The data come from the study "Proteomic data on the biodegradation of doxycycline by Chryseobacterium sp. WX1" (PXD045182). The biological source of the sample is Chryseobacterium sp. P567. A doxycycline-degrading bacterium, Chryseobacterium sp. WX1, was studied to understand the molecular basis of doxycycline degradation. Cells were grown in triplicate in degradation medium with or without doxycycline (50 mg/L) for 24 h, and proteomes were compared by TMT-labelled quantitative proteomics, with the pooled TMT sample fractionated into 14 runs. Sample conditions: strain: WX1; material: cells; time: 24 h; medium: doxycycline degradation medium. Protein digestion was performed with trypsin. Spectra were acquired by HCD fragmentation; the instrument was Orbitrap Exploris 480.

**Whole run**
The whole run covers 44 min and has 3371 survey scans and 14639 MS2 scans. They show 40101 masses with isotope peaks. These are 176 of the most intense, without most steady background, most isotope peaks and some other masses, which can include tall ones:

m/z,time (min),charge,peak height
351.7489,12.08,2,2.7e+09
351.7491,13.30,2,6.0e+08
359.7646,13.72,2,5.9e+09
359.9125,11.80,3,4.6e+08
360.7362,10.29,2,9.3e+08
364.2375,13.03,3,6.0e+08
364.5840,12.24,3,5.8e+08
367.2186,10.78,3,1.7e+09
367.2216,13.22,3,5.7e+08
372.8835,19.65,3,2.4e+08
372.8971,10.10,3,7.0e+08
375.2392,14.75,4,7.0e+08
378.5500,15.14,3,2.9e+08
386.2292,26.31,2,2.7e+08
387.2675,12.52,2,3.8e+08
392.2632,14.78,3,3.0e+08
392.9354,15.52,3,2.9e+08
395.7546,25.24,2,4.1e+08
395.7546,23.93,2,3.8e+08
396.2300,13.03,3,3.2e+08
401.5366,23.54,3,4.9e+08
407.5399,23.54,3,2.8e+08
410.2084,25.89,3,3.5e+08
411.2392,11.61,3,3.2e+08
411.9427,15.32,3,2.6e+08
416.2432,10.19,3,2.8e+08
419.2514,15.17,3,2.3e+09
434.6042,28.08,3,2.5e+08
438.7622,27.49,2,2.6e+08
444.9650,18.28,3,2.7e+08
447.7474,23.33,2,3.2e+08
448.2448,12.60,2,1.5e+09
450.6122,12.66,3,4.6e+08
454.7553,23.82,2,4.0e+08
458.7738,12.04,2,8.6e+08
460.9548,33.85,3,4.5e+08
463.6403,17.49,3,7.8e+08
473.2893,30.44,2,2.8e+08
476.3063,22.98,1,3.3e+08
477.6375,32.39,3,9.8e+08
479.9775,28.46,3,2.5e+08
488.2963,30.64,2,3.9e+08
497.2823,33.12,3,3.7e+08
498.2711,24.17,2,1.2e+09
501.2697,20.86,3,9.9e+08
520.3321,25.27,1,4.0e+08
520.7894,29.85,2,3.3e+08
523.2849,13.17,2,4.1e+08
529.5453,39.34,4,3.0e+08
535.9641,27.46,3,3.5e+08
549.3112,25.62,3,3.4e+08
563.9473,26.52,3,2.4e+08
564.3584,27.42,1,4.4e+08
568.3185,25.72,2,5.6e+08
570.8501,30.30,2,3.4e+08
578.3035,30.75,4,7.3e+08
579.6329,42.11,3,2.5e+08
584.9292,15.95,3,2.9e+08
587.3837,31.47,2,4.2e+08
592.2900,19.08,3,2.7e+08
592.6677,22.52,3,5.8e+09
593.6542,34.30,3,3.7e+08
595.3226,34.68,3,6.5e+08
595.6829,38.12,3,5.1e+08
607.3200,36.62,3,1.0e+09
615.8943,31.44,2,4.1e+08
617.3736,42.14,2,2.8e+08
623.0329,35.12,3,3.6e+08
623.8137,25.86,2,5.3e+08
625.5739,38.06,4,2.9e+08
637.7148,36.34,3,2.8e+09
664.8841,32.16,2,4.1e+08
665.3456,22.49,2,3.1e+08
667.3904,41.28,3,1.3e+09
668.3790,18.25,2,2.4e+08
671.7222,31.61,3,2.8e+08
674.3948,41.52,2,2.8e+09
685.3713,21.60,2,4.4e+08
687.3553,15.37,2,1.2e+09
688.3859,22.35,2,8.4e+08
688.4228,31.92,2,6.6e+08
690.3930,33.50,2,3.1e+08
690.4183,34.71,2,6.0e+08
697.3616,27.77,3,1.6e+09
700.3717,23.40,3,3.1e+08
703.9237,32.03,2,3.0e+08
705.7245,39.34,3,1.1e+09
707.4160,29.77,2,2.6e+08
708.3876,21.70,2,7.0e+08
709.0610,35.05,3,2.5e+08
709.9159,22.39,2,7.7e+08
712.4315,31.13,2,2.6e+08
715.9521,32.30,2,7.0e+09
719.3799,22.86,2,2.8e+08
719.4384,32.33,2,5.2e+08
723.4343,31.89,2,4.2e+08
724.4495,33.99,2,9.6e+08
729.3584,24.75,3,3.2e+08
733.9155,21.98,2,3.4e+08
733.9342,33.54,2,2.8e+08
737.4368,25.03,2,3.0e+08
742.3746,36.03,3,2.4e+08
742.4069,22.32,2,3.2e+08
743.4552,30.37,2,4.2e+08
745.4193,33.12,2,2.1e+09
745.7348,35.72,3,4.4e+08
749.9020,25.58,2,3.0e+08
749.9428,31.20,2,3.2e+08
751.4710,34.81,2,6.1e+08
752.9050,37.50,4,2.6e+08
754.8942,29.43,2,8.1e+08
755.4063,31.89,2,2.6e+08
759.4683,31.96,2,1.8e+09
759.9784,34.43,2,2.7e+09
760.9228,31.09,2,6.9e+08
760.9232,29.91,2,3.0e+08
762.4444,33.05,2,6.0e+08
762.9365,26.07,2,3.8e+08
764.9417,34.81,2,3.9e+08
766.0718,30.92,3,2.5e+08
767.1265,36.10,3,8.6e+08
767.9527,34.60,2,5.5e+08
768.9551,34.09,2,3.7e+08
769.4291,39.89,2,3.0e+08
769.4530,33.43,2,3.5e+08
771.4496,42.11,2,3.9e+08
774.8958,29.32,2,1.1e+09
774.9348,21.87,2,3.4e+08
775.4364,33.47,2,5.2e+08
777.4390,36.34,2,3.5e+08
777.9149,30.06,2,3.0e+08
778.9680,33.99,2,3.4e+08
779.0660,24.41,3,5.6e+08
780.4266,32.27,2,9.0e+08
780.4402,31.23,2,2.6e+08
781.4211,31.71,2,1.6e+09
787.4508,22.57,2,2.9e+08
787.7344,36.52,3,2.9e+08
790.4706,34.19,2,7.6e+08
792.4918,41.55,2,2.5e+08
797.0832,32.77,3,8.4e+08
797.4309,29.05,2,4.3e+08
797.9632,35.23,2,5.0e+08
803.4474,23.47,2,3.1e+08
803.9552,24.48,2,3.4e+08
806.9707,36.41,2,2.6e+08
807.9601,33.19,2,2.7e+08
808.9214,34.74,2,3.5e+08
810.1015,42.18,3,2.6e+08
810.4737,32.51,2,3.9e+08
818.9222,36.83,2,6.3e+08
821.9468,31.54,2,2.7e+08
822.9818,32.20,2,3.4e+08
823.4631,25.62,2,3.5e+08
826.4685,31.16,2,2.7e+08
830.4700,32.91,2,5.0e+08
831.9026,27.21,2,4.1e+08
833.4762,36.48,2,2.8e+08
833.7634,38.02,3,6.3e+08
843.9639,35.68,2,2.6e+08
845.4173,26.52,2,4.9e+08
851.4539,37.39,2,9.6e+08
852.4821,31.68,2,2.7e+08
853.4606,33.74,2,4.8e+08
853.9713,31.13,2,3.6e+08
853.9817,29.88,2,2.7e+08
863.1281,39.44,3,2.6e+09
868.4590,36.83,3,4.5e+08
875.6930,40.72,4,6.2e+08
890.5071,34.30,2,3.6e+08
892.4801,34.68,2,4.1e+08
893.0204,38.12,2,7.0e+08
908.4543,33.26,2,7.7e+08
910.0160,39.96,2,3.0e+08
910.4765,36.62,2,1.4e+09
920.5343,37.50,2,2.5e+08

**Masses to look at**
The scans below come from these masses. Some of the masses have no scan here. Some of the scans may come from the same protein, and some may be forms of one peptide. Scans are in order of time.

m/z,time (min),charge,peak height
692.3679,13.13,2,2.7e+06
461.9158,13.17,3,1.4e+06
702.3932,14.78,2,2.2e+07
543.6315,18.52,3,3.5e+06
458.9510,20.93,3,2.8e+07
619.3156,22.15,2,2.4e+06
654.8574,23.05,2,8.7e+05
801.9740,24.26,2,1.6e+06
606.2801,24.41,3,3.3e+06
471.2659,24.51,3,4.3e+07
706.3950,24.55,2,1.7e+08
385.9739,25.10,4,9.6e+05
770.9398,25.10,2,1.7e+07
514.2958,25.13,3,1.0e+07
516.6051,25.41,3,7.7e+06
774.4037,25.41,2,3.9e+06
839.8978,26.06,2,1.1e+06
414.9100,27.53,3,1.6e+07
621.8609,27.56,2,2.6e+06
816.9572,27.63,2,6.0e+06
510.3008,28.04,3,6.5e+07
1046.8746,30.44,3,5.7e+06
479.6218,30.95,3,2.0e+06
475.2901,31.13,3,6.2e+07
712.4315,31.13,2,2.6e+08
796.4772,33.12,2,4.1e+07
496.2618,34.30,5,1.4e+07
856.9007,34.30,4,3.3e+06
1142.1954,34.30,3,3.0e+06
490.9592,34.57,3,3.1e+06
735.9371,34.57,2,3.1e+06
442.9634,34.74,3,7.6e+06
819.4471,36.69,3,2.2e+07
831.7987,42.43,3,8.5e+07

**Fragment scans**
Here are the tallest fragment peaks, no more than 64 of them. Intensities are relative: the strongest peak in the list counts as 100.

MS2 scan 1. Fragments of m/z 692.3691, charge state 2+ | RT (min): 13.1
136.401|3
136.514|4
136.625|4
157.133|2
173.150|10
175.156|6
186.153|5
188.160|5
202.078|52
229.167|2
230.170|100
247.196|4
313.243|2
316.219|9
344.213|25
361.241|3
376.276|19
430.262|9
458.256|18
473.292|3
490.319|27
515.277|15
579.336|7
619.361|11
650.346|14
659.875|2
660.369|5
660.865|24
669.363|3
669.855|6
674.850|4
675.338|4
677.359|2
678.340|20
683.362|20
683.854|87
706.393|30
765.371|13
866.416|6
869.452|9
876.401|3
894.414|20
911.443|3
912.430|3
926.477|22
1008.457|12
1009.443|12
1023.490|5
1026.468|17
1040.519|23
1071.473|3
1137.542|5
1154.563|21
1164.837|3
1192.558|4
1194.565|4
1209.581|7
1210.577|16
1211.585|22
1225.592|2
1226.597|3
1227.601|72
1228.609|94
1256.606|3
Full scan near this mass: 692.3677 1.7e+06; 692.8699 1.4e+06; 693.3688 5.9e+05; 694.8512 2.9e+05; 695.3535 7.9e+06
Identified fragments:
230.170: whole tag
316.219: a1+
344.213: b1+
376.276: y1+
430.262: a2+
458.256: b2+
473.292: y2-NH3+
490.319: y2+
515.277: b3+
619.361: y3+
650.346: a4+
678.340: b4+
683.362: prec-H2O++
683.854: prec-NH3++
706.393: y4+
765.371: b5+
866.416: a6+
869.452: y5+
876.401: b6-H2O+
894.414: b6+
926.477: y6+
1008.457: b7+
1023.490: y7-NH3+
1040.519: y7+
Leading candidate: (tmt)-NNGYSENK(tmt) - high
Protein: IucA/IucC family siderophore biosynthesis protein (EU348_10535, A0A411DMM2, Chryseobacterium indologenes)

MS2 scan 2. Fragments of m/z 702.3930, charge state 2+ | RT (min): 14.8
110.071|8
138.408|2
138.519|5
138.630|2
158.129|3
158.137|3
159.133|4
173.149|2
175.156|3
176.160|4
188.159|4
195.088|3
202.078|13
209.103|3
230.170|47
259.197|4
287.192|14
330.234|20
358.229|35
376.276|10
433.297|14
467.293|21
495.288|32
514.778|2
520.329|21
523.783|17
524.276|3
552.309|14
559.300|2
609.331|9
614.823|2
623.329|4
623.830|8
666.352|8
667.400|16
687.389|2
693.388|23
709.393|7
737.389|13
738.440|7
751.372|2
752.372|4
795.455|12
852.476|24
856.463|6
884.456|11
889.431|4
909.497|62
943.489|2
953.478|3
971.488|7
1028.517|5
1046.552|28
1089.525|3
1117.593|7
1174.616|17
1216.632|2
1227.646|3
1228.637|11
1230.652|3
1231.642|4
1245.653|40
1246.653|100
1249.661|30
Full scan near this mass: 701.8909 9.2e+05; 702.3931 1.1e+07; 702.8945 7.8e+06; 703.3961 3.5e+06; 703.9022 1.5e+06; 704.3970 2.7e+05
Identified fragments:
110.071: Imm-H
195.088: int HG
209.103: int AH
230.170: whole tag
259.197: a1+
287.192: b1+
330.234: a2+
358.229: b2+
376.276: y1+
433.297: y2+
467.293: a3+
495.288: b3+
514.778: y9-H2O++
520.329: y3+
523.783: y9++
552.309: b4+
559.300: y10++
609.331: b5+
666.352: b6+
667.400: y4+
693.388: prec-H2O++
709.393: a7+
737.389: b7+
738.440: y5+
795.455: y6+
852.476: y7+
856.463: a8+
884.456: b8+
909.497: y8+
943.489: a9+
953.478: b9-H2O+
971.488: b9+
1028.517: b10+
1046.552: y9+
1117.593: y10+
Leading candidate: (tmt)-GAHGGGAFSGK(tmt) - high
Protein: S-adenosylmethionine synthase (metK, A0A411DNV9, Chryseobacterium indologenes)

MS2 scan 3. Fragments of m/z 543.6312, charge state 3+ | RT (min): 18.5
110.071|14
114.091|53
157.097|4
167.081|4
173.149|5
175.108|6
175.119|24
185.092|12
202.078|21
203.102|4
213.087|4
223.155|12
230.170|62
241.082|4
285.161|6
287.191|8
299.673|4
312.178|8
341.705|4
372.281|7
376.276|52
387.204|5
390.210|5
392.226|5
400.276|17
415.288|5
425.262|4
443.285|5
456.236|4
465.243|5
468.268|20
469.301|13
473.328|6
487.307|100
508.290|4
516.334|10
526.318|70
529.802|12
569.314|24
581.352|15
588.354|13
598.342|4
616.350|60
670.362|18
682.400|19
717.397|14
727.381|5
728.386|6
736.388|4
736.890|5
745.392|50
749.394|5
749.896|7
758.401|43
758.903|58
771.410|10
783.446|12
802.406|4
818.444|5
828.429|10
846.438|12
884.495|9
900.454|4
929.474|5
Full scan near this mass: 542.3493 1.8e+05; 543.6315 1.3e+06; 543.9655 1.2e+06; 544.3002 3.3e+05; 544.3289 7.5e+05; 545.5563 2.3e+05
Identified fragments: -
Leading candidate: no peptide assigned

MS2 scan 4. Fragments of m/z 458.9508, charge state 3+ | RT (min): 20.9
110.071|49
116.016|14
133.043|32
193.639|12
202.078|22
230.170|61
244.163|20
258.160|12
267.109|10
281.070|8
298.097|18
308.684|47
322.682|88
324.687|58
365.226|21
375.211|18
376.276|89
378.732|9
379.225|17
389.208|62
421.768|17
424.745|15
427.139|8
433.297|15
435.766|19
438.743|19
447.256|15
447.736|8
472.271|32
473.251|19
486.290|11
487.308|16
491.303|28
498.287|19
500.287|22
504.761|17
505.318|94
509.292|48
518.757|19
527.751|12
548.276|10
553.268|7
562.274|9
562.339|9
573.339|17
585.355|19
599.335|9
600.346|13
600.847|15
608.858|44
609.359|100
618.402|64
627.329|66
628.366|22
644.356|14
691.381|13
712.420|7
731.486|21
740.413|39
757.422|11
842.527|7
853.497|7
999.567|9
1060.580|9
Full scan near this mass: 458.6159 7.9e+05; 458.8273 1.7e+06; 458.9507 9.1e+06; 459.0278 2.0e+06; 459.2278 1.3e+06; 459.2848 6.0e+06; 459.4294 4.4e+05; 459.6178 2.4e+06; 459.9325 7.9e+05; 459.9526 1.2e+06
Identified fragments:
193.639: b1++
230.170: whole tag
258.160: b2++
322.682: b3++
376.276: y1+
379.225: b4++
435.766: b5++
487.308: y2-H2O+
498.287: b2-NH3+
500.287: b6++
505.318: y2+
618.402: y3+
627.329: b3-NH3+
644.356: b3+
731.486: y4+
740.413: b4-NH3+
853.497: b5-NH3+
999.567: b6+
Leading candidate: (tmt)-REEILEK(tmt) - high
Protein: Phosphate regulon transcriptional regulatory protein PhoB (AOB46_20710, A0A0N0ZUJ8, Chryseobacterium indologenes)

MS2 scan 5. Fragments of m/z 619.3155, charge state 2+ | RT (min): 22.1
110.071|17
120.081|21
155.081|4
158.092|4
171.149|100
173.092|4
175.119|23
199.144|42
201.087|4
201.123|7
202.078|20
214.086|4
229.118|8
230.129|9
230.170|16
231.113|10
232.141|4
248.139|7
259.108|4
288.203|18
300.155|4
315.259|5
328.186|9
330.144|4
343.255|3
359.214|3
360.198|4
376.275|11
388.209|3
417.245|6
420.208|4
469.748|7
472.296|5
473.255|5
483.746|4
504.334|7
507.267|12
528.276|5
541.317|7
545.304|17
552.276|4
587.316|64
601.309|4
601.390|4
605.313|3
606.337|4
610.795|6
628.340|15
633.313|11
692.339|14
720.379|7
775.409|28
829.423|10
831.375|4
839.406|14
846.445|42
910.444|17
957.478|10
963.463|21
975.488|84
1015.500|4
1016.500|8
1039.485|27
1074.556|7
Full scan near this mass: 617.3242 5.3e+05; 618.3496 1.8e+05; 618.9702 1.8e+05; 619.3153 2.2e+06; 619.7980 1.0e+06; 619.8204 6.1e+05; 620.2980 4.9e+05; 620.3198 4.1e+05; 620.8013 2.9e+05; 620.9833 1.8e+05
Identified fragments:
120.081: Imm-F
158.092: y1-NH3+
171.149: a2+
175.119: y1+
199.144: b2+
288.203: y2+
300.155: int VEA
328.186: b3+
388.209: y6-CH4SO++
417.245: y3+
420.208: y6++
528.276: b5-H2O+
545.304: y4+
587.316: prec-CH4SO++
628.340: y5-CH4SO+
692.339: y5+
775.409: y6-CH4SO+
839.406: y6+
846.445: y7-CH4SO+
910.444: y7+
975.488: y8-CH4SO+
1039.485: y8+
1074.556: y9-CH4SO+
Leading candidate: VVEAFM(ox)QEIR - high
Protein: DNA-binding protein (AOB46_16145, A0A0N0ZTD9, Chryseobacterium indologenes)

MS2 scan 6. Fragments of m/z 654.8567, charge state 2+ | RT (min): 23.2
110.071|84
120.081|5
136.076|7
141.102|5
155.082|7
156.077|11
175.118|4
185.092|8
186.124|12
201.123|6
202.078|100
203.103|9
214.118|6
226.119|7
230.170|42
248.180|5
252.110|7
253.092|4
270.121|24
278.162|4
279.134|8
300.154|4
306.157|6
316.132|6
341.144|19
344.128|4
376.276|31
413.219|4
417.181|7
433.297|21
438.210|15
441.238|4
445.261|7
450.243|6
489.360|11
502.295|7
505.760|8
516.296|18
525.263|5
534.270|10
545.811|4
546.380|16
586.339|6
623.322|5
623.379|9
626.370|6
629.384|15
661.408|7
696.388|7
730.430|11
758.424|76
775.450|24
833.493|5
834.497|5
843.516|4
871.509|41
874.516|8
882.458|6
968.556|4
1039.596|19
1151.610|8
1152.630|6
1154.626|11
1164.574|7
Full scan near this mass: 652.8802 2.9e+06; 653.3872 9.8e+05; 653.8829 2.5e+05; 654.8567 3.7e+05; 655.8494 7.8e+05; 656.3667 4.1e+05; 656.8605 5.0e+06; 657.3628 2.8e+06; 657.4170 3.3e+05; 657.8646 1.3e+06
Identified fragments:
110.071: Imm-H
230.170: whole tag
252.110: y2-H2O+
253.092: y2-NH3+
270.121: y2+
306.157: int PAH
438.210: y4+
445.261: b2+
516.296: b3+
534.270: y5-NH3+
629.384: b4+
730.430: a5+
758.424: b5+
843.516: a6+
871.509: b6+
968.556: b7+
1039.596: b8+
Leading candidate: (tmt)-NTAIEIPAHN - high
Protein: DNA-binding protein (AOB46_16145, A0A0N0ZTD9, Chryseobacterium indologenes)

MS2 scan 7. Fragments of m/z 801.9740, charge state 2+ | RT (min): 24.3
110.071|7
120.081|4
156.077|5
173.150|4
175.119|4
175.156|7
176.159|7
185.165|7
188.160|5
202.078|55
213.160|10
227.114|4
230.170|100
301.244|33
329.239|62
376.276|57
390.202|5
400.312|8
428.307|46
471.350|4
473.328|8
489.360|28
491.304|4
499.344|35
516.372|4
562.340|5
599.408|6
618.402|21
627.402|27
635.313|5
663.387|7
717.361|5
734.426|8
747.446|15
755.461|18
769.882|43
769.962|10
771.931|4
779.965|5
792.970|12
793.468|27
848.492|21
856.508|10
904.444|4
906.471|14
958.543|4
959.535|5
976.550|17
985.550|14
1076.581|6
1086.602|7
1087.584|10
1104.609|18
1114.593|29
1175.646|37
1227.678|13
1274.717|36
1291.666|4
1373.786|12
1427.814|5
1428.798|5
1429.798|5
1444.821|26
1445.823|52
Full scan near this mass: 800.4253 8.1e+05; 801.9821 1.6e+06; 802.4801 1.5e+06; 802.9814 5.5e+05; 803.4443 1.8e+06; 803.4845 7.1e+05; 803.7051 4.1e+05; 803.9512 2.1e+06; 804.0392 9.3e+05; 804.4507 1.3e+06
Identified fragments:
230.170: whole tag
301.244: a1+
329.239: b1+
376.276: y1+
400.312: a2+
428.307: b2+
471.350: a3+
489.360: y2+
499.344: b3+
599.408: a4+
618.402: y3+
627.402: b4+
747.446: y4+
755.461: b5+
792.970: prec-H2O++
793.468: prec-NH3++
848.492: y5+
856.508: b6+
958.543: y6-H2O+
976.550: y6+
985.550: b7+
1086.602: y7-H2O+
1087.584: y7-NH3+
1104.609: y7+
1114.593: b8+
1175.646: y8+
1227.678: b9+
1274.717: y9+
Leading candidate: (tmt)-VVAQQTEEIK(tmt) - high
Protein: S-adenosylmethionine synthase (metK, A0A411DNV9, Chryseobacterium indologenes)

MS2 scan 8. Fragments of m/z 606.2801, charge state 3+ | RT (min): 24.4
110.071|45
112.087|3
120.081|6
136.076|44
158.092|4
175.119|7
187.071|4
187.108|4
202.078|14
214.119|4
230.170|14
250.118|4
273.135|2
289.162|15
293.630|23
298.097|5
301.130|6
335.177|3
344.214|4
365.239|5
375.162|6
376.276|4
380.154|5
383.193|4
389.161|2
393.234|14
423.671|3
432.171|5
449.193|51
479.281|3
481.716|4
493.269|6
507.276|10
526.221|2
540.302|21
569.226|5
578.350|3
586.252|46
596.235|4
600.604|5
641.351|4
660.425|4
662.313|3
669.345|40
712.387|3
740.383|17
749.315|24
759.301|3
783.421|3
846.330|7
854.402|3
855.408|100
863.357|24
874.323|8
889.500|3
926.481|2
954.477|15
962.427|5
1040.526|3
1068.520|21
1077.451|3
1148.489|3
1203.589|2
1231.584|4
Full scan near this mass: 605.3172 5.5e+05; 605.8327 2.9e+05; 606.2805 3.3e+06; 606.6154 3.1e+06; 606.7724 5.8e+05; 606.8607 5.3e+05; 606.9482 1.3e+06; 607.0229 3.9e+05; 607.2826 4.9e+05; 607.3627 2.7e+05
Identified fragments:
110.071: Imm-H
112.087: Imm-R-NH3
120.081: Imm-F
136.076: Imm-Y
158.092: y1-NH3+
175.119: y1+
187.071: int AD
214.119: int VN
230.170: whole tag
273.135: int YH-CO
289.162: y3+
293.630: y5++
298.097: int HC(cam)
301.130: int YH
365.239: a1+
375.162: y6++
393.234: b1+
423.671: y7-NH3++
432.171: y4-NH3+
449.193: y4+
481.716: y8++
540.302: b2+
569.226: y5-NH3+
586.252: y5+
600.604: prec-NH3+++
641.351: a3+
669.345: b3+
712.387: a4+
740.383: b4+
749.315: y6+
846.330: y7-NH3+
855.408: b5+
863.357: y7+
926.481: a6+
954.477: b6+
962.427: y8+
1040.526: a7+
1068.520: b7+
1077.451: y9+
1148.489: y10+
1203.589: a8+
1231.584: b8+
Leading candidate: (tmt)-YFEADVNYHC(cam)GGR - high
Protein: Ribonuclease (EU348_04415, A0A411DJ90, Chryseobacterium indologenes)

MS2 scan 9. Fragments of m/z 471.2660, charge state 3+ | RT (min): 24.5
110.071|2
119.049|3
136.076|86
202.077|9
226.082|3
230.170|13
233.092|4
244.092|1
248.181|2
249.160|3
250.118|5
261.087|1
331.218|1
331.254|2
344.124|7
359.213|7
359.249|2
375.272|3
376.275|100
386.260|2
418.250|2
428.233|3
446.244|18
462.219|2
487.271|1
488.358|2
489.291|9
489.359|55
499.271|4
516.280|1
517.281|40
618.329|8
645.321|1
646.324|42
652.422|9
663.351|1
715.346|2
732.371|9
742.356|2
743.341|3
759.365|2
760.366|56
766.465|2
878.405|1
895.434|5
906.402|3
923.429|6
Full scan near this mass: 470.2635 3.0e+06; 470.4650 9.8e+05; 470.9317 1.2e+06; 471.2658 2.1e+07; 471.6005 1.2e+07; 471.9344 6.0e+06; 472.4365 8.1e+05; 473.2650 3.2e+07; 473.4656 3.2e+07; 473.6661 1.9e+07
Identified fragments:
136.076: Imm-Y
226.082: int EN-H2O
230.170: whole tag
244.092: int EN
331.218: a1+
359.213: b1+
359.249: y1-NH3+
376.275: y1+
418.250: a2+
428.233: b2-H2O+
446.244: b2+
489.291: a3+
489.359: y2+
499.271: b3-H2O+
517.281: b3+
618.329: a4+
646.324: b4+
652.422: y3+
732.371: a5+
742.356: b5-H2O+
743.341: b5-NH3+
760.366: b5+
766.465: y4+
895.434: a6+
906.402: b6-NH3+
923.429: b6+
Leading candidate: (tmt)-ESAENYLK(tmt) - high
Protein: IucA/IucC family siderophore biosynthesis protein (EU348_10535, A0A411DMM2, Chryseobacterium indologenes)

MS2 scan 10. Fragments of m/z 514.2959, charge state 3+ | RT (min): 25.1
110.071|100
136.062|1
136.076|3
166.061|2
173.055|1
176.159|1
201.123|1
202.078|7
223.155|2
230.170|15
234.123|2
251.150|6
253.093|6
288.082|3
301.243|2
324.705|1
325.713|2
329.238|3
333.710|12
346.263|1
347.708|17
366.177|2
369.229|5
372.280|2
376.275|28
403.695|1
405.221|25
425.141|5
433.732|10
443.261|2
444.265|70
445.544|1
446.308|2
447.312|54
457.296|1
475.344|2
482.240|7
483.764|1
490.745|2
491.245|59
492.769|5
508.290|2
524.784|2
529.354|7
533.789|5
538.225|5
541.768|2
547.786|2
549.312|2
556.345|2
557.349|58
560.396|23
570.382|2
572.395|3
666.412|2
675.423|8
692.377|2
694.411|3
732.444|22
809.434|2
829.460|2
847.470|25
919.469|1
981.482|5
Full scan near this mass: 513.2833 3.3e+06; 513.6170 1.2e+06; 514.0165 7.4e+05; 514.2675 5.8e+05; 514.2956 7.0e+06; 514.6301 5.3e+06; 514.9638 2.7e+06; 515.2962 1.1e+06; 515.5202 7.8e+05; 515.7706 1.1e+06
Identified fragments:
110.071: Imm-H
173.055: int DG
223.155: int LH-CO
230.170: whole tag
251.150: int LH
253.093: int HD
288.082: int DGD
301.243: a1+
329.238: b1+
347.708: b4++
366.177: int DLH
376.275: y1+
405.221: b5++
425.141: int HDGD
433.732: b6++
444.265: b2+
447.312: y2+
482.240: b7-H2O++
483.764: y7-H2O++
491.245: b7++
492.769: y7++
508.290: prec-H2O+++
529.354: a3+
547.786: b8++
549.312: y8++
557.349: b3+
560.396: y3+
666.412: a4+
675.423: y4+
694.411: b4+
732.444: y5+
809.434: b5+
829.460: y6-H2O+
847.470: y6+
981.482: b7+
Leading candidate: (tmt)-VDLHDGDIAK(tmt) - high
Protein: S-adenosylmethionine synthase (metK, A0A411DNV9, Chryseobacterium indologenes)

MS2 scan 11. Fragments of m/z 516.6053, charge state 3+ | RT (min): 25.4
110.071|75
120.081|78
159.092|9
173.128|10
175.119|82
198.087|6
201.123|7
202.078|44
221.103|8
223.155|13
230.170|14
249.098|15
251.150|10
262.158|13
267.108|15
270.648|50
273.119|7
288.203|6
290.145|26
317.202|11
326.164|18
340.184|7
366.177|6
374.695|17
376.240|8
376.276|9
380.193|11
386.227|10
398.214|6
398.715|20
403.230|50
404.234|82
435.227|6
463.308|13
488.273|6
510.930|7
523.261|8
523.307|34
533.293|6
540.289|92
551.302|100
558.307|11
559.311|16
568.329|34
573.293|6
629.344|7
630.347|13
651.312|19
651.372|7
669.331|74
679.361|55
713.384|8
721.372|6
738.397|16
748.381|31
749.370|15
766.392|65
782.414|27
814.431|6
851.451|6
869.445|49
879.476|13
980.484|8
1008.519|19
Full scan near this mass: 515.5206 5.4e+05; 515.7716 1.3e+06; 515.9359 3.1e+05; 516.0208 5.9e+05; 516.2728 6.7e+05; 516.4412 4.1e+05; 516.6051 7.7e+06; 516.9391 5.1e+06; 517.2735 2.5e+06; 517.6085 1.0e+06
Identified fragments:
110.071: Imm-H
120.081: Imm-F
173.128: int SL-CO
175.119: y1+
201.123: int SL
223.155: int HI-CO
230.170: whole tag
249.098: int EH-H2O
251.150: int HI
267.108: int EH
270.648: y4++
273.119: y2-NH3+
290.145: y2+
317.202: b1+
326.164: y5-H2O++
366.177: int HIN(deam)
376.240: a2+
380.193: int LEH
386.227: b2-H2O+
403.230: y3+
404.234: b2+
435.227: y7++
510.930: prec-NH3+++
523.261: y4-NH3+
523.307: a3+
533.293: b3-H2O+
540.289: y4+
551.302: b3+
573.293: b8++
669.331: y5+
679.361: b4+
738.397: a5+
748.381: b5-H2O+
749.370: b5-NH3+
766.392: b5+
782.414: y6+
869.445: y7+
879.476: b6+
980.484: y8-NH3+
1008.519: b7+
Leading candidate: (tmt)-SSFQSLEHIN(deam)R - high
Protein: IucA/IucC family siderophore biosynthesis protein (EU348_10535, A0A411DMM2, Chryseobacterium indologenes)

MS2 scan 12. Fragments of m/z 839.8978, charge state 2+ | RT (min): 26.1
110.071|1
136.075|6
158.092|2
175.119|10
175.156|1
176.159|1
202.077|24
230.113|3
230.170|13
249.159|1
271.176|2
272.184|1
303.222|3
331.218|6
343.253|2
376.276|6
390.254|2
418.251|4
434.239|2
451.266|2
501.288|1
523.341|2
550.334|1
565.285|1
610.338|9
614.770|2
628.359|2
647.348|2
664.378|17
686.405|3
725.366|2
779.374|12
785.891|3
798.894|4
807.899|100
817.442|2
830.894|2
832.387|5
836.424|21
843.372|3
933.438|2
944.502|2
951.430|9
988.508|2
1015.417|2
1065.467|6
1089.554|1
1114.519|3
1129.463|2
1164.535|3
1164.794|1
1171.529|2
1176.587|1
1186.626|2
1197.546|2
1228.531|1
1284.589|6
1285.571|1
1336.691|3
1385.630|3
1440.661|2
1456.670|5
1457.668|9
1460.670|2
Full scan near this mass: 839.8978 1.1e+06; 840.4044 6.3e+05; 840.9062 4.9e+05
Identified fragments:
136.075: Imm-Y
158.092: y1-NH3+
175.119: y1+
230.170: whole tag
271.176: y2-NH3+
303.222: a1+
331.218: b1+
390.254: a2+
418.251: b2+
434.239: y3-NH3+
451.266: y3+
501.288: b3-CH4SO+
550.334: y4+
565.285: b3+
647.348: y5-NH3+
664.378: y5+
779.374: b5-CH4SO+
807.899: prec-CH4SO++
830.894: prec-H2O++
836.424: y7+
843.372: b5+
933.438: y8-H2O+
951.430: b7-CH4SO+
1015.417: b7+
1065.467: b8-CH4SO+
1114.519: y9+
1129.463: b8+
1164.535: b9-CH4SO+
1197.546: y10-CH4SO+
1228.531: b9+
1284.589: y11-CH4SO+
Leading candidate: (tmt)-TSM(ox)YN(deam)GDNVYLR - high
Protein: DNA-binding protein (AOB46_16145, A0A0N0ZTD9, Chryseobacterium indologenes)

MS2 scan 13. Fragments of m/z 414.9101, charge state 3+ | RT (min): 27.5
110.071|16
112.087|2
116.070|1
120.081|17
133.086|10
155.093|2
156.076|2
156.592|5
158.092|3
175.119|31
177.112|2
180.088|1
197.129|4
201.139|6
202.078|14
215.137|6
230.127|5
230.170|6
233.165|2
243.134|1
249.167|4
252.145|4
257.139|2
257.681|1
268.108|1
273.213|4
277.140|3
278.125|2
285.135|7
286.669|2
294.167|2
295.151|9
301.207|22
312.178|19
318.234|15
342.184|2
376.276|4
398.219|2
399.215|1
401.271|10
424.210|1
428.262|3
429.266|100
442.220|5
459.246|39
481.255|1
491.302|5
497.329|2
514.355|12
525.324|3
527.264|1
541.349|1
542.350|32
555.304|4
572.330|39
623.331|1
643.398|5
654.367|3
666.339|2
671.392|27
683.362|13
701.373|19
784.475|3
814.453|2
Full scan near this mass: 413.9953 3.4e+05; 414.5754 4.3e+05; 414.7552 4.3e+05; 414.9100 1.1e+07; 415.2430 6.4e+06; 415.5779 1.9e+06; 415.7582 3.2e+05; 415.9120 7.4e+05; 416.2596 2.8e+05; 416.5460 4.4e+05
Identified fragments:
110.071: Imm-H
112.087: Imm-R-NH3
120.081: Imm-F
156.592: y2++
158.092: y1-NH3+
175.119: y1+
215.137: int IE-CO
230.127: y3++
230.170: whole tag
243.134: int IE
257.139: int FH-CO
273.213: a1+
285.135: int FH
286.669: y4++
294.167: y2-H2O+
295.151: y2-NH3+
301.207: b1+
312.178: y2+
342.184: y5-H2O++
398.219: int LFH
399.215: y6-NH3++
401.271: a2+
429.266: b2+
442.220: y3-NH3+
459.246: y3+
514.355: a3+
525.324: b3-NH3+
527.264: int ELFH
542.350: b3+
555.304: y4-NH3+
572.330: y4+
643.398: a4+
654.367: b4-NH3+
671.392: b4+
683.362: y5-H2O+
701.373: y5+
784.475: b5+
814.453: y6+
Leading candidate: (tmt)-AQIELFHR - high
Protein: Bacteroides conjugative transposon TraK protein (SAMN05421785_11281, A0A1N7QJ05, Chryseobacterium gambrini)

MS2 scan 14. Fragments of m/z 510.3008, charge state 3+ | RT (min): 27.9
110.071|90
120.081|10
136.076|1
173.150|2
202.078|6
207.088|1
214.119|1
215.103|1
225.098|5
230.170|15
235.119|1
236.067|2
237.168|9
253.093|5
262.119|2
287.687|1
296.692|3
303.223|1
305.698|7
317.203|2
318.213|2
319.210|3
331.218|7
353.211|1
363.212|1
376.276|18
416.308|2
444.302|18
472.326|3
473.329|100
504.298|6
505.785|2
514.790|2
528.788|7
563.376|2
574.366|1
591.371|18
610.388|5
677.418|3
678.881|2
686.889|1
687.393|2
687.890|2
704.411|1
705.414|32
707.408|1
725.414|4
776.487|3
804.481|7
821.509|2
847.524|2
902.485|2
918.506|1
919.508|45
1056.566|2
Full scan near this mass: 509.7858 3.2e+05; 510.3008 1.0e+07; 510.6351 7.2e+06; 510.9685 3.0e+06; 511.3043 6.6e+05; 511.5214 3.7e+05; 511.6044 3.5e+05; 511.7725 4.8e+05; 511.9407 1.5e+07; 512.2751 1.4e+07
Identified fragments:
110.071: Imm-H
120.081: Imm-F
214.119: int NV
215.103: int VD
225.098: int DH-CO
230.170: whole tag
235.119: int HP
237.168: y2++
253.093: int DH
262.119: int FN
303.223: a1+
305.698: y3++
331.218: b1+
363.212: y4++
376.276: y1+
416.308: a2+
444.302: b2+
473.329: y2+
504.298: prec-H2O+++
528.788: b7++
563.376: a3+
591.371: b3+
610.388: y3+
677.418: a4+
705.414: b4+
707.408: y4-H2O+
725.414: y4+
776.487: a5+
804.481: b5+
902.485: b6-NH3+
919.508: b6+
1056.566: b7+
Leading candidate: (tmt)-TLFNVDHPK(tmt) - high
Protein: IucA/IucC family siderophore biosynthesis protein (EU348_10535, A0A411DMM2, Chryseobacterium indologenes)

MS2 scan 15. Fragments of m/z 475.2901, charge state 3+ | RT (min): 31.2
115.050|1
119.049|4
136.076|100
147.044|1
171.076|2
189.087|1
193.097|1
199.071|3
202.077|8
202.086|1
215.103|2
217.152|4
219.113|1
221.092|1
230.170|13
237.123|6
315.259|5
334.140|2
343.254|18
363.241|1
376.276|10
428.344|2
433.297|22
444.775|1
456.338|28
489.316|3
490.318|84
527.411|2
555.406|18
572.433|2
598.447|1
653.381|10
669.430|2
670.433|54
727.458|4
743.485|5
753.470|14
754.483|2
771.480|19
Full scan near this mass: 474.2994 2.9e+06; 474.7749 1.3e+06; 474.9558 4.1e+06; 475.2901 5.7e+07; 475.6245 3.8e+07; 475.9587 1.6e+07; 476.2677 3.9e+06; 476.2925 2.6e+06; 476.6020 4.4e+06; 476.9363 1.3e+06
Identified fragments:
115.050: int GG
136.076: Imm-Y
193.097: int YG-CO
215.103: int VD
217.152: y2++
221.092: int YG
230.170: whole tag
315.259: a1+
343.254: b1+
376.276: y1+
428.344: a2+
433.297: y2+
456.338: b2+
490.318: y3+
527.411: a3+
555.406: b3+
653.381: y4+
670.433: b4+
743.485: a5+
753.470: b5-H2O+
771.480: b5+
Leading candidate: (tmt)-IIVDTYGGK(tmt) - high
Protein: S-adenosylmethionine synthase (metK, A0A411DNV9, Chryseobacterium indologenes)

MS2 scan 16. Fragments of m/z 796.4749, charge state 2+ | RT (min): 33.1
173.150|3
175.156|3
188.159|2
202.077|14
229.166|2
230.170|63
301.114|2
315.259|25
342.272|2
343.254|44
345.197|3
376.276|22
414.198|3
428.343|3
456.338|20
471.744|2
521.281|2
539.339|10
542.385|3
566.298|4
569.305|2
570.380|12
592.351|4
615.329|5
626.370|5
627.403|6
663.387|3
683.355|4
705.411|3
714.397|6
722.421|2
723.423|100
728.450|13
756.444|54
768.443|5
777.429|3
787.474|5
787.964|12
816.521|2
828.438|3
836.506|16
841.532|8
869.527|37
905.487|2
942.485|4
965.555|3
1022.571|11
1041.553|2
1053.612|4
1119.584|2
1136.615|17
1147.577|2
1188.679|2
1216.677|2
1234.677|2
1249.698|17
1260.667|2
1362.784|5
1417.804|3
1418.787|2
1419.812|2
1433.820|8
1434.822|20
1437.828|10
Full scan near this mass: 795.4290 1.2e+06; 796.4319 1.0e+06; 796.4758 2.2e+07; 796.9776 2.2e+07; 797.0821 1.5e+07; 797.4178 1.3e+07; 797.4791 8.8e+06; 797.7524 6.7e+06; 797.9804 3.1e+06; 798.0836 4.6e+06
Identified fragments:
230.170: whole tag
301.114: int NGE
315.259: a1+
343.254: b1+
376.276: y1+
414.198: int INGE
428.343: a2+
456.338: b2+
539.339: y2+
542.385: a3+
570.380: b3+
626.370: y3+
627.403: b4+
705.411: y4-H2O+
723.423: y4+
728.450: a5+
756.444: b5+
787.474: prec-H2O++
787.964: prec-NH3++
836.506: y5+
841.532: a6+
869.527: b6+
965.555: y6+
1022.571: y7+
1053.612: b8+
1119.584: y8-NH3+
1136.615: y8+
1188.679: a9+
1216.677: b9+
1249.698: y9+
Leading candidate: (tmt)-IINGEIPSYK(tmt) - high
Protein: HIT family protein (EU348_20200, A0A411DSL3, Chryseobacterium indologenes)
Apparently also in the isolation window: (tmt)-AENAVNNVENSLQNATDK(tmt)/3 at m/z 797.08, with y3+ 592.351, b4+ 615.329, y4+ 663.387, b5+ 714.397, y5+ 777.429, b6+ 828.438, y6+ 905.487, b7+ 942.485, b8+ 1041.553

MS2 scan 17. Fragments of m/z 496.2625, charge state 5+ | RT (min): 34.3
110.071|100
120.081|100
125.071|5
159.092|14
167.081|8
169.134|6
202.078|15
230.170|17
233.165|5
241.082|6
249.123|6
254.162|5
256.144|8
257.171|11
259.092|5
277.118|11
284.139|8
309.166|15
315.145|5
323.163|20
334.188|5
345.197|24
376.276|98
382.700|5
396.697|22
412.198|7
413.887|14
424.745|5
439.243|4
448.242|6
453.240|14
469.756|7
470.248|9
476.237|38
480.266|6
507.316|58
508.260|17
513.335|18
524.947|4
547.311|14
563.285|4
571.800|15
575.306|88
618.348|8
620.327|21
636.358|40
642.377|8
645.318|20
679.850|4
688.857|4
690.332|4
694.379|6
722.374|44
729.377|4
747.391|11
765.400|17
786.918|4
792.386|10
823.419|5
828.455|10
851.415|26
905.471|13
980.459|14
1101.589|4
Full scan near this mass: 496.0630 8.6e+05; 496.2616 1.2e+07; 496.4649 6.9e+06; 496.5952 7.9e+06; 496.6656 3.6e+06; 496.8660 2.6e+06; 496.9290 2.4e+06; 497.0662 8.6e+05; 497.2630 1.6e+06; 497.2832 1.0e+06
Identified fragments:
110.071: Imm-H
120.081: Imm-F
159.092: Imm-W
230.170: whole tag
256.144: int PW-CO
257.171: y2++
284.139: int PW
315.145: int WQ
323.163: b3++
334.188: int PVH
345.197: b1+
376.276: y1+
396.697: b4++
412.198: int PWQ
413.887: y7+++
453.240: b5++
469.756: y5-H2O++
470.248: y5-NH3++
480.266: a2+
508.260: b2+
513.335: y2+
524.947: y10+++
563.285: y6-NH3++
571.800: y6++
620.327: y7++
642.377: y3+
645.318: b3+
679.850: y8-H2O++
688.857: y8++
786.918: y10++
792.386: b4+
828.455: y4+
905.471: b5+
1101.589: b7+
Leading candidate: (tmt)-DYHFIPVHPWQWEHK(tmt) - high
Protein: IucA/IucC family siderophore biosynthesis protein (EU348_10535, A0A411DMM2, Chryseobacterium indologenes)

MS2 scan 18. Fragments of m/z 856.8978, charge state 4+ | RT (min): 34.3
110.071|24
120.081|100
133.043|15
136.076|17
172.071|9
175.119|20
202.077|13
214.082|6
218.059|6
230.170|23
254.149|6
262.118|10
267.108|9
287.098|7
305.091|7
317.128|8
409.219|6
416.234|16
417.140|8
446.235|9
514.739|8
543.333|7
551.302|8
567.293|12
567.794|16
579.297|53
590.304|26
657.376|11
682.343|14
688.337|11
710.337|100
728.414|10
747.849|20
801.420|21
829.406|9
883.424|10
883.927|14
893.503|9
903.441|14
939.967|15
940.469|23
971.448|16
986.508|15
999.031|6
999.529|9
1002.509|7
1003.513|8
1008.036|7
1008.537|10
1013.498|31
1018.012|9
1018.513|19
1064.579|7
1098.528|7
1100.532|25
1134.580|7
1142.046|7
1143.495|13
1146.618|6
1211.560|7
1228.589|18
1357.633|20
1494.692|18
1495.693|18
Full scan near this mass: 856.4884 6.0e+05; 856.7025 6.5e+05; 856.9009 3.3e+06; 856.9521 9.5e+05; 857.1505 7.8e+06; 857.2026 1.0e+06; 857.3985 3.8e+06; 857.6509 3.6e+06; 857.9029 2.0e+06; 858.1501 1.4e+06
Identified fragments:
110.071: Imm-H
120.081: Imm-F
133.043: Imm-C(cam)
136.076: Imm-Y
172.071: int NG
175.119: y1+
218.059: int C(cam)G
230.170: whole tag
262.118: int FN
267.108: int HE
287.098: int NGD
305.091: int SC(cam)G
317.128: int C(cam)GV
409.219: int SAIH
416.234: b2+
446.235: y4+
551.302: a3+
579.297: b3+
682.343: a4+
688.337: y6+
710.337: b4+
747.849: y13++
801.420: y7+
883.424: y16++
883.927: y16++ 13C
939.967: y17++
940.469: y17++ 13C
971.448: b6+
1013.498: y9+
1018.012: y19++
1018.513: y19++ 13C
1100.532: y10+
1143.495: b8+
1211.560: y11-NH3+
1228.589: y11+
1357.633: y12+
1494.692: y13+
1495.693: y13+ 13C
Leading candidate: (tmt)-GEYMFNGDSC(cam)GVISAIHEQSPDINQGVDR - high
Protein: S-adenosylmethionine synthase (metK, A0A411DNV9, Chryseobacterium indologenes)

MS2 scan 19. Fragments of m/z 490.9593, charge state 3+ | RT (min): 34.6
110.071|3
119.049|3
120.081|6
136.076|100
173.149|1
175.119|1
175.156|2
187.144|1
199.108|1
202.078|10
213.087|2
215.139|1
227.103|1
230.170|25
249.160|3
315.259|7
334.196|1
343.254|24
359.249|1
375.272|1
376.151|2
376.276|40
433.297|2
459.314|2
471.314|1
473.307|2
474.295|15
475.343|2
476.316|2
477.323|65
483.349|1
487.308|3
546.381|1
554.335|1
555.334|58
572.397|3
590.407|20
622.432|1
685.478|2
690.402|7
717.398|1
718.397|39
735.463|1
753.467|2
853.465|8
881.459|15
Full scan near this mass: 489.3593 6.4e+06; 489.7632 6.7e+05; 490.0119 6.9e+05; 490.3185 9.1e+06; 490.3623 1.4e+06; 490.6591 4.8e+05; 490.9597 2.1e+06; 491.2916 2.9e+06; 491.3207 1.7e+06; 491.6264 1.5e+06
Identified fragments:
136.076: Imm-Y
187.144: int IT-CO
213.087: int PD
215.139: int IT
230.170: whole tag
315.259: a1+
343.254: b1+
359.249: y1-NH3+
376.151: int PDY
376.276: y1+
459.314: y2-H2O+
477.323: y2+
555.334: b3+
572.397: y3-H2O+
590.407: y3+
690.402: a4+
718.397: b4+
735.463: y4-H2O+
753.467: y4+
853.465: a5+
881.459: b5+
Leading candidate: (tmt)-LPDYYITK(tmt) - high
Protein: Ribonuclease (EU348_04415, A0A411DJ90, Chryseobacterium indologenes)

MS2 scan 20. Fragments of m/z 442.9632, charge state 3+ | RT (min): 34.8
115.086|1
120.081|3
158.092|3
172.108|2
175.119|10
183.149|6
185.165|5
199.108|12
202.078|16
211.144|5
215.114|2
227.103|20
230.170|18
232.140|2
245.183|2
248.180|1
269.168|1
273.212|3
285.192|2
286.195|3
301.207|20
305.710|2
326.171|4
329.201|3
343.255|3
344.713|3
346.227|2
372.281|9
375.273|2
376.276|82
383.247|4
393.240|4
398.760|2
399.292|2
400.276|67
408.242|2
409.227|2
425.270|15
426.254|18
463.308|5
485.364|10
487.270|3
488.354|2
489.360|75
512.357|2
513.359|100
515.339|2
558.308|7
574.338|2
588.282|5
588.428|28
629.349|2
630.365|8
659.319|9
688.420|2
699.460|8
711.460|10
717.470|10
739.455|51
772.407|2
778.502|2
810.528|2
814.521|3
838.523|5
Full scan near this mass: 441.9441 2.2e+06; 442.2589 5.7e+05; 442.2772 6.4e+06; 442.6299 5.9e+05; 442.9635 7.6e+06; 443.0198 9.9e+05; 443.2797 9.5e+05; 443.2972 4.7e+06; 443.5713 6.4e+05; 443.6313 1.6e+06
Identified fragments:
183.149: int IP-CO
199.108: int PE-CO
211.144: int IP
227.103: int PE
230.170: whole tag
245.183: y2++
273.212: a1+
301.207: b1+
326.171: int PEV
372.281: a2+
376.276: y1+
398.760: y5-H2O++
400.276: b2+
485.364: a3+
489.360: y2+
513.359: b3+
588.428: y3+
699.460: y4-H2O+
711.460: a5+
717.470: y4+
739.455: b5+
810.528: a6+
814.521: y5+
838.523: b6+
Leading candidate: (tmt)-AVIPEVIK(tmt) - high
Protein: Gliding motility-associated C-terminal domain-containing protein (EU348_08510, A0A411DLG3, Chryseobacterium indologenes)

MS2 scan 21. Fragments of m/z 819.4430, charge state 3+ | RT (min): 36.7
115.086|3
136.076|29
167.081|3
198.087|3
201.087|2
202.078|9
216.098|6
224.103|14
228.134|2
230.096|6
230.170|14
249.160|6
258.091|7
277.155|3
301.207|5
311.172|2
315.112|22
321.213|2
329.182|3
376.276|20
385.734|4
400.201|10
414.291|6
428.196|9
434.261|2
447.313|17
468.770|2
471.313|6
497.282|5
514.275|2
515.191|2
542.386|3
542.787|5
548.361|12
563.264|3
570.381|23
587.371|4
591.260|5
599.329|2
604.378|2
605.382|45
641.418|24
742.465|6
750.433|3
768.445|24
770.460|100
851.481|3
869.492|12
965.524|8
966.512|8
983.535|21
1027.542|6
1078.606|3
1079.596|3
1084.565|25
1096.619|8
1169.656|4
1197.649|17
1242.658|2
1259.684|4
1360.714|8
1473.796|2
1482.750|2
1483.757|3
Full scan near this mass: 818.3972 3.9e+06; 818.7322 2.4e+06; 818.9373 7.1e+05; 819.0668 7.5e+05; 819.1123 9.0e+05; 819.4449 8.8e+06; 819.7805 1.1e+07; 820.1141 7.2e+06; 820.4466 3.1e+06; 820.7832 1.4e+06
Identified fragments:
136.076: Imm-Y
198.087: int NT-H2O
201.087: int AE
216.098: int NT
228.134: int IN
230.096: int PC(cam)-CO
230.170: whole tag
249.160: int LY-CO
258.091: int PC(cam)
277.155: int LY
301.207: b1+
311.172: int INT-H2O
315.112: int PC(cam)G
329.182: int INT
376.276: y1+
414.291: b2+
428.196: int PC(cam)GL
447.313: y2+
471.313: b3+
542.386: a4+
548.361: y3+
570.381: b4+
587.371: y4-H2O+
591.260: int PC(cam)GLY
605.382: y4+
641.418: b5+
742.465: a6+
750.433: y5-H2O+
768.445: y5+
770.460: b6+
851.481: y6-H2O+
869.492: y6+
965.524: y7-H2O+
966.512: y7-NH3+
983.535: y7+
1027.542: b8+
1078.606: y8-H2O+
1079.596: y8-NH3+
1084.565: b9+
1096.619: y8+
1169.656: a10+
1197.649: b10+
1242.658: y9-NH3+
1259.684: y9+
1360.714: b11+
1473.796: b12+
Leading candidate: (tmt)-AIGVAEPC(cam)GLYINTYGTAK(tmt) - high
Protein: S-adenosylmethionine synthase (metK, A0A411DNV9, Chryseobacterium indologenes)

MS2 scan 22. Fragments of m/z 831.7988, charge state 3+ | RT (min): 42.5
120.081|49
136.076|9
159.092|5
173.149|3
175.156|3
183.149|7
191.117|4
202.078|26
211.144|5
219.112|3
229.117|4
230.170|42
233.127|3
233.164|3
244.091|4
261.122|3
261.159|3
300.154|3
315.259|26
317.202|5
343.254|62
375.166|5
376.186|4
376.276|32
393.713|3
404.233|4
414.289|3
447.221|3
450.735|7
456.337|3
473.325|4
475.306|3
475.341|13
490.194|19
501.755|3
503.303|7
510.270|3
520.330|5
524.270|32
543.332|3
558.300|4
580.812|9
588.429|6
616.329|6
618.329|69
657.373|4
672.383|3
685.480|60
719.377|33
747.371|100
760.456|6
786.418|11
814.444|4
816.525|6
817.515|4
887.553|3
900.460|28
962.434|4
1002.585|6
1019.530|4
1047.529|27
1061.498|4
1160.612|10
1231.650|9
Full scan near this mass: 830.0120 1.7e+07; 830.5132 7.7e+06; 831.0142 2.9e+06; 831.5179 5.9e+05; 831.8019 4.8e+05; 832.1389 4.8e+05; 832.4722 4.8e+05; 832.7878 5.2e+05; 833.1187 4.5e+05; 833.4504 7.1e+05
Identified fragments:
120.081: Imm-F
183.149: int PL-CO
191.117: int AF-CO
211.144: int PL
219.112: int AF
229.117: int LD
230.170: whole tag
233.164: int FI-CO
244.091: int EN
261.159: int FI
300.154: int LDA
315.259: a1+
343.254: b1+
376.186: int FLD
376.276: y1+
414.289: b2+
447.221: int AFLD
475.341: y2+
543.332: b3+
588.429: y3+
657.373: b4+
685.480: y4+
786.418: b5+
816.525: y5+
887.553: y6+
900.460: b6+
1002.585: y7+
1019.530: a7+
1047.529: b7+
1160.612: b8+
1231.650: b9+
Leading candidate: (tmt)-IAENENFIAFLDAMPLVK(tmt) - high
Protein: HIT family protein (EU348_20200, A0A411DSL3, Chryseobacterium indologenes)

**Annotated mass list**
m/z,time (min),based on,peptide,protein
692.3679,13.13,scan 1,(tmt)-NNGYSENK(tmt),IucA/IucC family siderophore biosynthesis protein (A0A411DMM2)
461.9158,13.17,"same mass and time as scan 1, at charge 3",(tmt)-NNGYSENK(tmt),IucA/IucC family siderophore biosynthesis protein (A0A411DMM2)
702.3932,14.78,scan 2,(tmt)-GAHGGGAFSGK(tmt),metK
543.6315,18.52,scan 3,unlabelled,-
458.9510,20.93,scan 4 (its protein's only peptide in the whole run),(tmt)-REEILEK(tmt),Phosphate regulon transcriptional regulatory protein PhoB (A0A0N0ZUJ8) (rests on one peptide)
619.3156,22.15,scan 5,VVEAFM(ox)QEIR,DNA-binding protein (A0A0N0ZTD9)
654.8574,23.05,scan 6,(tmt)-NTAIEIPAHN,DNA-binding protein (A0A0N0ZTD9)
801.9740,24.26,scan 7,(tmt)-VVAQQTEEIK(tmt),metK
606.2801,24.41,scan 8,(tmt)-YFEADVNYHC(cam)GGR,Ribonuclease (A0A411DJ90)
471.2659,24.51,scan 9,(tmt)-ESAENYLK(tmt),IucA/IucC family siderophore biosynthesis protein (A0A411DMM2)
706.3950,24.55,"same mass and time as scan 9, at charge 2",(tmt)-ESAENYLK(tmt),IucA/IucC family siderophore biosynthesis protein (A0A411DMM2)
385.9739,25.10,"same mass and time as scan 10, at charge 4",(tmt)-VDLHDGDIAK(tmt),metK
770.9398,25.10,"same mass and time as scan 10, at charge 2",(tmt)-VDLHDGDIAK(tmt),metK
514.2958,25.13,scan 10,(tmt)-VDLHDGDIAK(tmt),metK
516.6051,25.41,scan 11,(tmt)-SSFQSLEHIN(deam)R,IucA/IucC family siderophore biosynthesis protein (A0A411DMM2)
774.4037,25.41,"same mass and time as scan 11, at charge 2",(tmt)-SSFQSLEHIN(deam)R,IucA/IucC family siderophore biosynthesis protein (A0A411DMM2)
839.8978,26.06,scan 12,(tmt)-TSM(ox)YN(deam)GDNVYLR,DNA-binding protein (A0A0N0ZTD9)
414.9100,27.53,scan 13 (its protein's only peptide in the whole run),(tmt)-AQIELFHR,Bacteroides conjugative transposon TraK protein (A0A1N7QJ05) (rests on one peptide)
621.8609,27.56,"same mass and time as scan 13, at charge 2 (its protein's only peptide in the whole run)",(tmt)-AQIELFHR,Bacteroides conjugative transposon TraK protein (A0A1N7QJ05) (rests on one peptide)
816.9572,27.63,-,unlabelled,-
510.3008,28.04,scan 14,(tmt)-TLFNVDHPK(tmt),IucA/IucC family siderophore biosynthesis protein (A0A411DMM2)
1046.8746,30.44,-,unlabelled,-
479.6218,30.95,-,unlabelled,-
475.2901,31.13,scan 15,(tmt)-IIVDTYGGK(tmt),metK
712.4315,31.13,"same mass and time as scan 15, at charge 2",(tmt)-IIVDTYGGK(tmt),metK
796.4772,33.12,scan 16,(tmt)-IINGEIPSYK(tmt),HIT family protein (A0A411DSL3)
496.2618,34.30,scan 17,(tmt)-DYHFIPVHPWQWEHK(tmt),IucA/IucC family siderophore biosynthesis protein (A0A411DMM2)
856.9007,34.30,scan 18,(tmt)-GEYMFNGDSC(cam)GVISAIHEQSPDINQGVDR,metK
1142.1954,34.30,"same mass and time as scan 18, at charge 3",(tmt)-GEYMFNGDSC(cam)GVISAIHEQSPDINQGVDR,metK
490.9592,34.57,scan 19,(tmt)-LPDYYITK(tmt),Ribonuclease (A0A411DJ90)
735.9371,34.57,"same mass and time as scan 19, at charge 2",(tmt)-LPDYYITK(tmt),Ribonuclease (A0A411DJ90)
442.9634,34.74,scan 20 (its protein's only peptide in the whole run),(tmt)-AVIPEVIK(tmt),Gliding motility-associated C-terminal domain-containing protein (A0A411DLG3) (rests on one peptide)
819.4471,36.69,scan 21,(tmt)-AIGVAEPC(cam)GLYINTYGTAK(tmt),metK
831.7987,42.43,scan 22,(tmt)-IAENENFIAFLDAMPLVK(tmt),HIT family protein (A0A411DSL3)

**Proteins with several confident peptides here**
- Scans 1, 9, 11, 14 and 17: 5 peptides of IucA/IucC family siderophore biosynthesis protein (EU348_10535, A0A411DMM2, Chryseobacterium indologenes). These scans cover residues 195-205, 234-248, 280-288, 373-380 and 569-576 of its 603 residues.
- Scans 2, 7, 10, 15, 18 and 21: 6 peptides of S-adenosylmethionine synthase (metK, A0A411DNV9, Chryseobacterium indologenes). These scans cover residues 80-108, 224-233, 266-285 and 321-349 of its 426 residues.
- Scans 5, 6 and 12: 3 peptides of DNA-binding protein (AOB46_16145, A0A0N0ZTD9, Chryseobacterium indologenes). These scans cover residues 24-45 and 66-75 of its 96 residues.
- Scans 8 and 19: 2 peptides of Ribonuclease (EU348_04415, A0A411DJ90, Chryseobacterium indologenes). These scans cover residues 80-87 and 129-141 of its 167 residues.
- Scans 16 and 22: 2 peptides of HIT family protein (EU348_20200, A0A411DSL3, Chryseobacterium indologenes). These scans cover residues 8-35 of its 129 residues.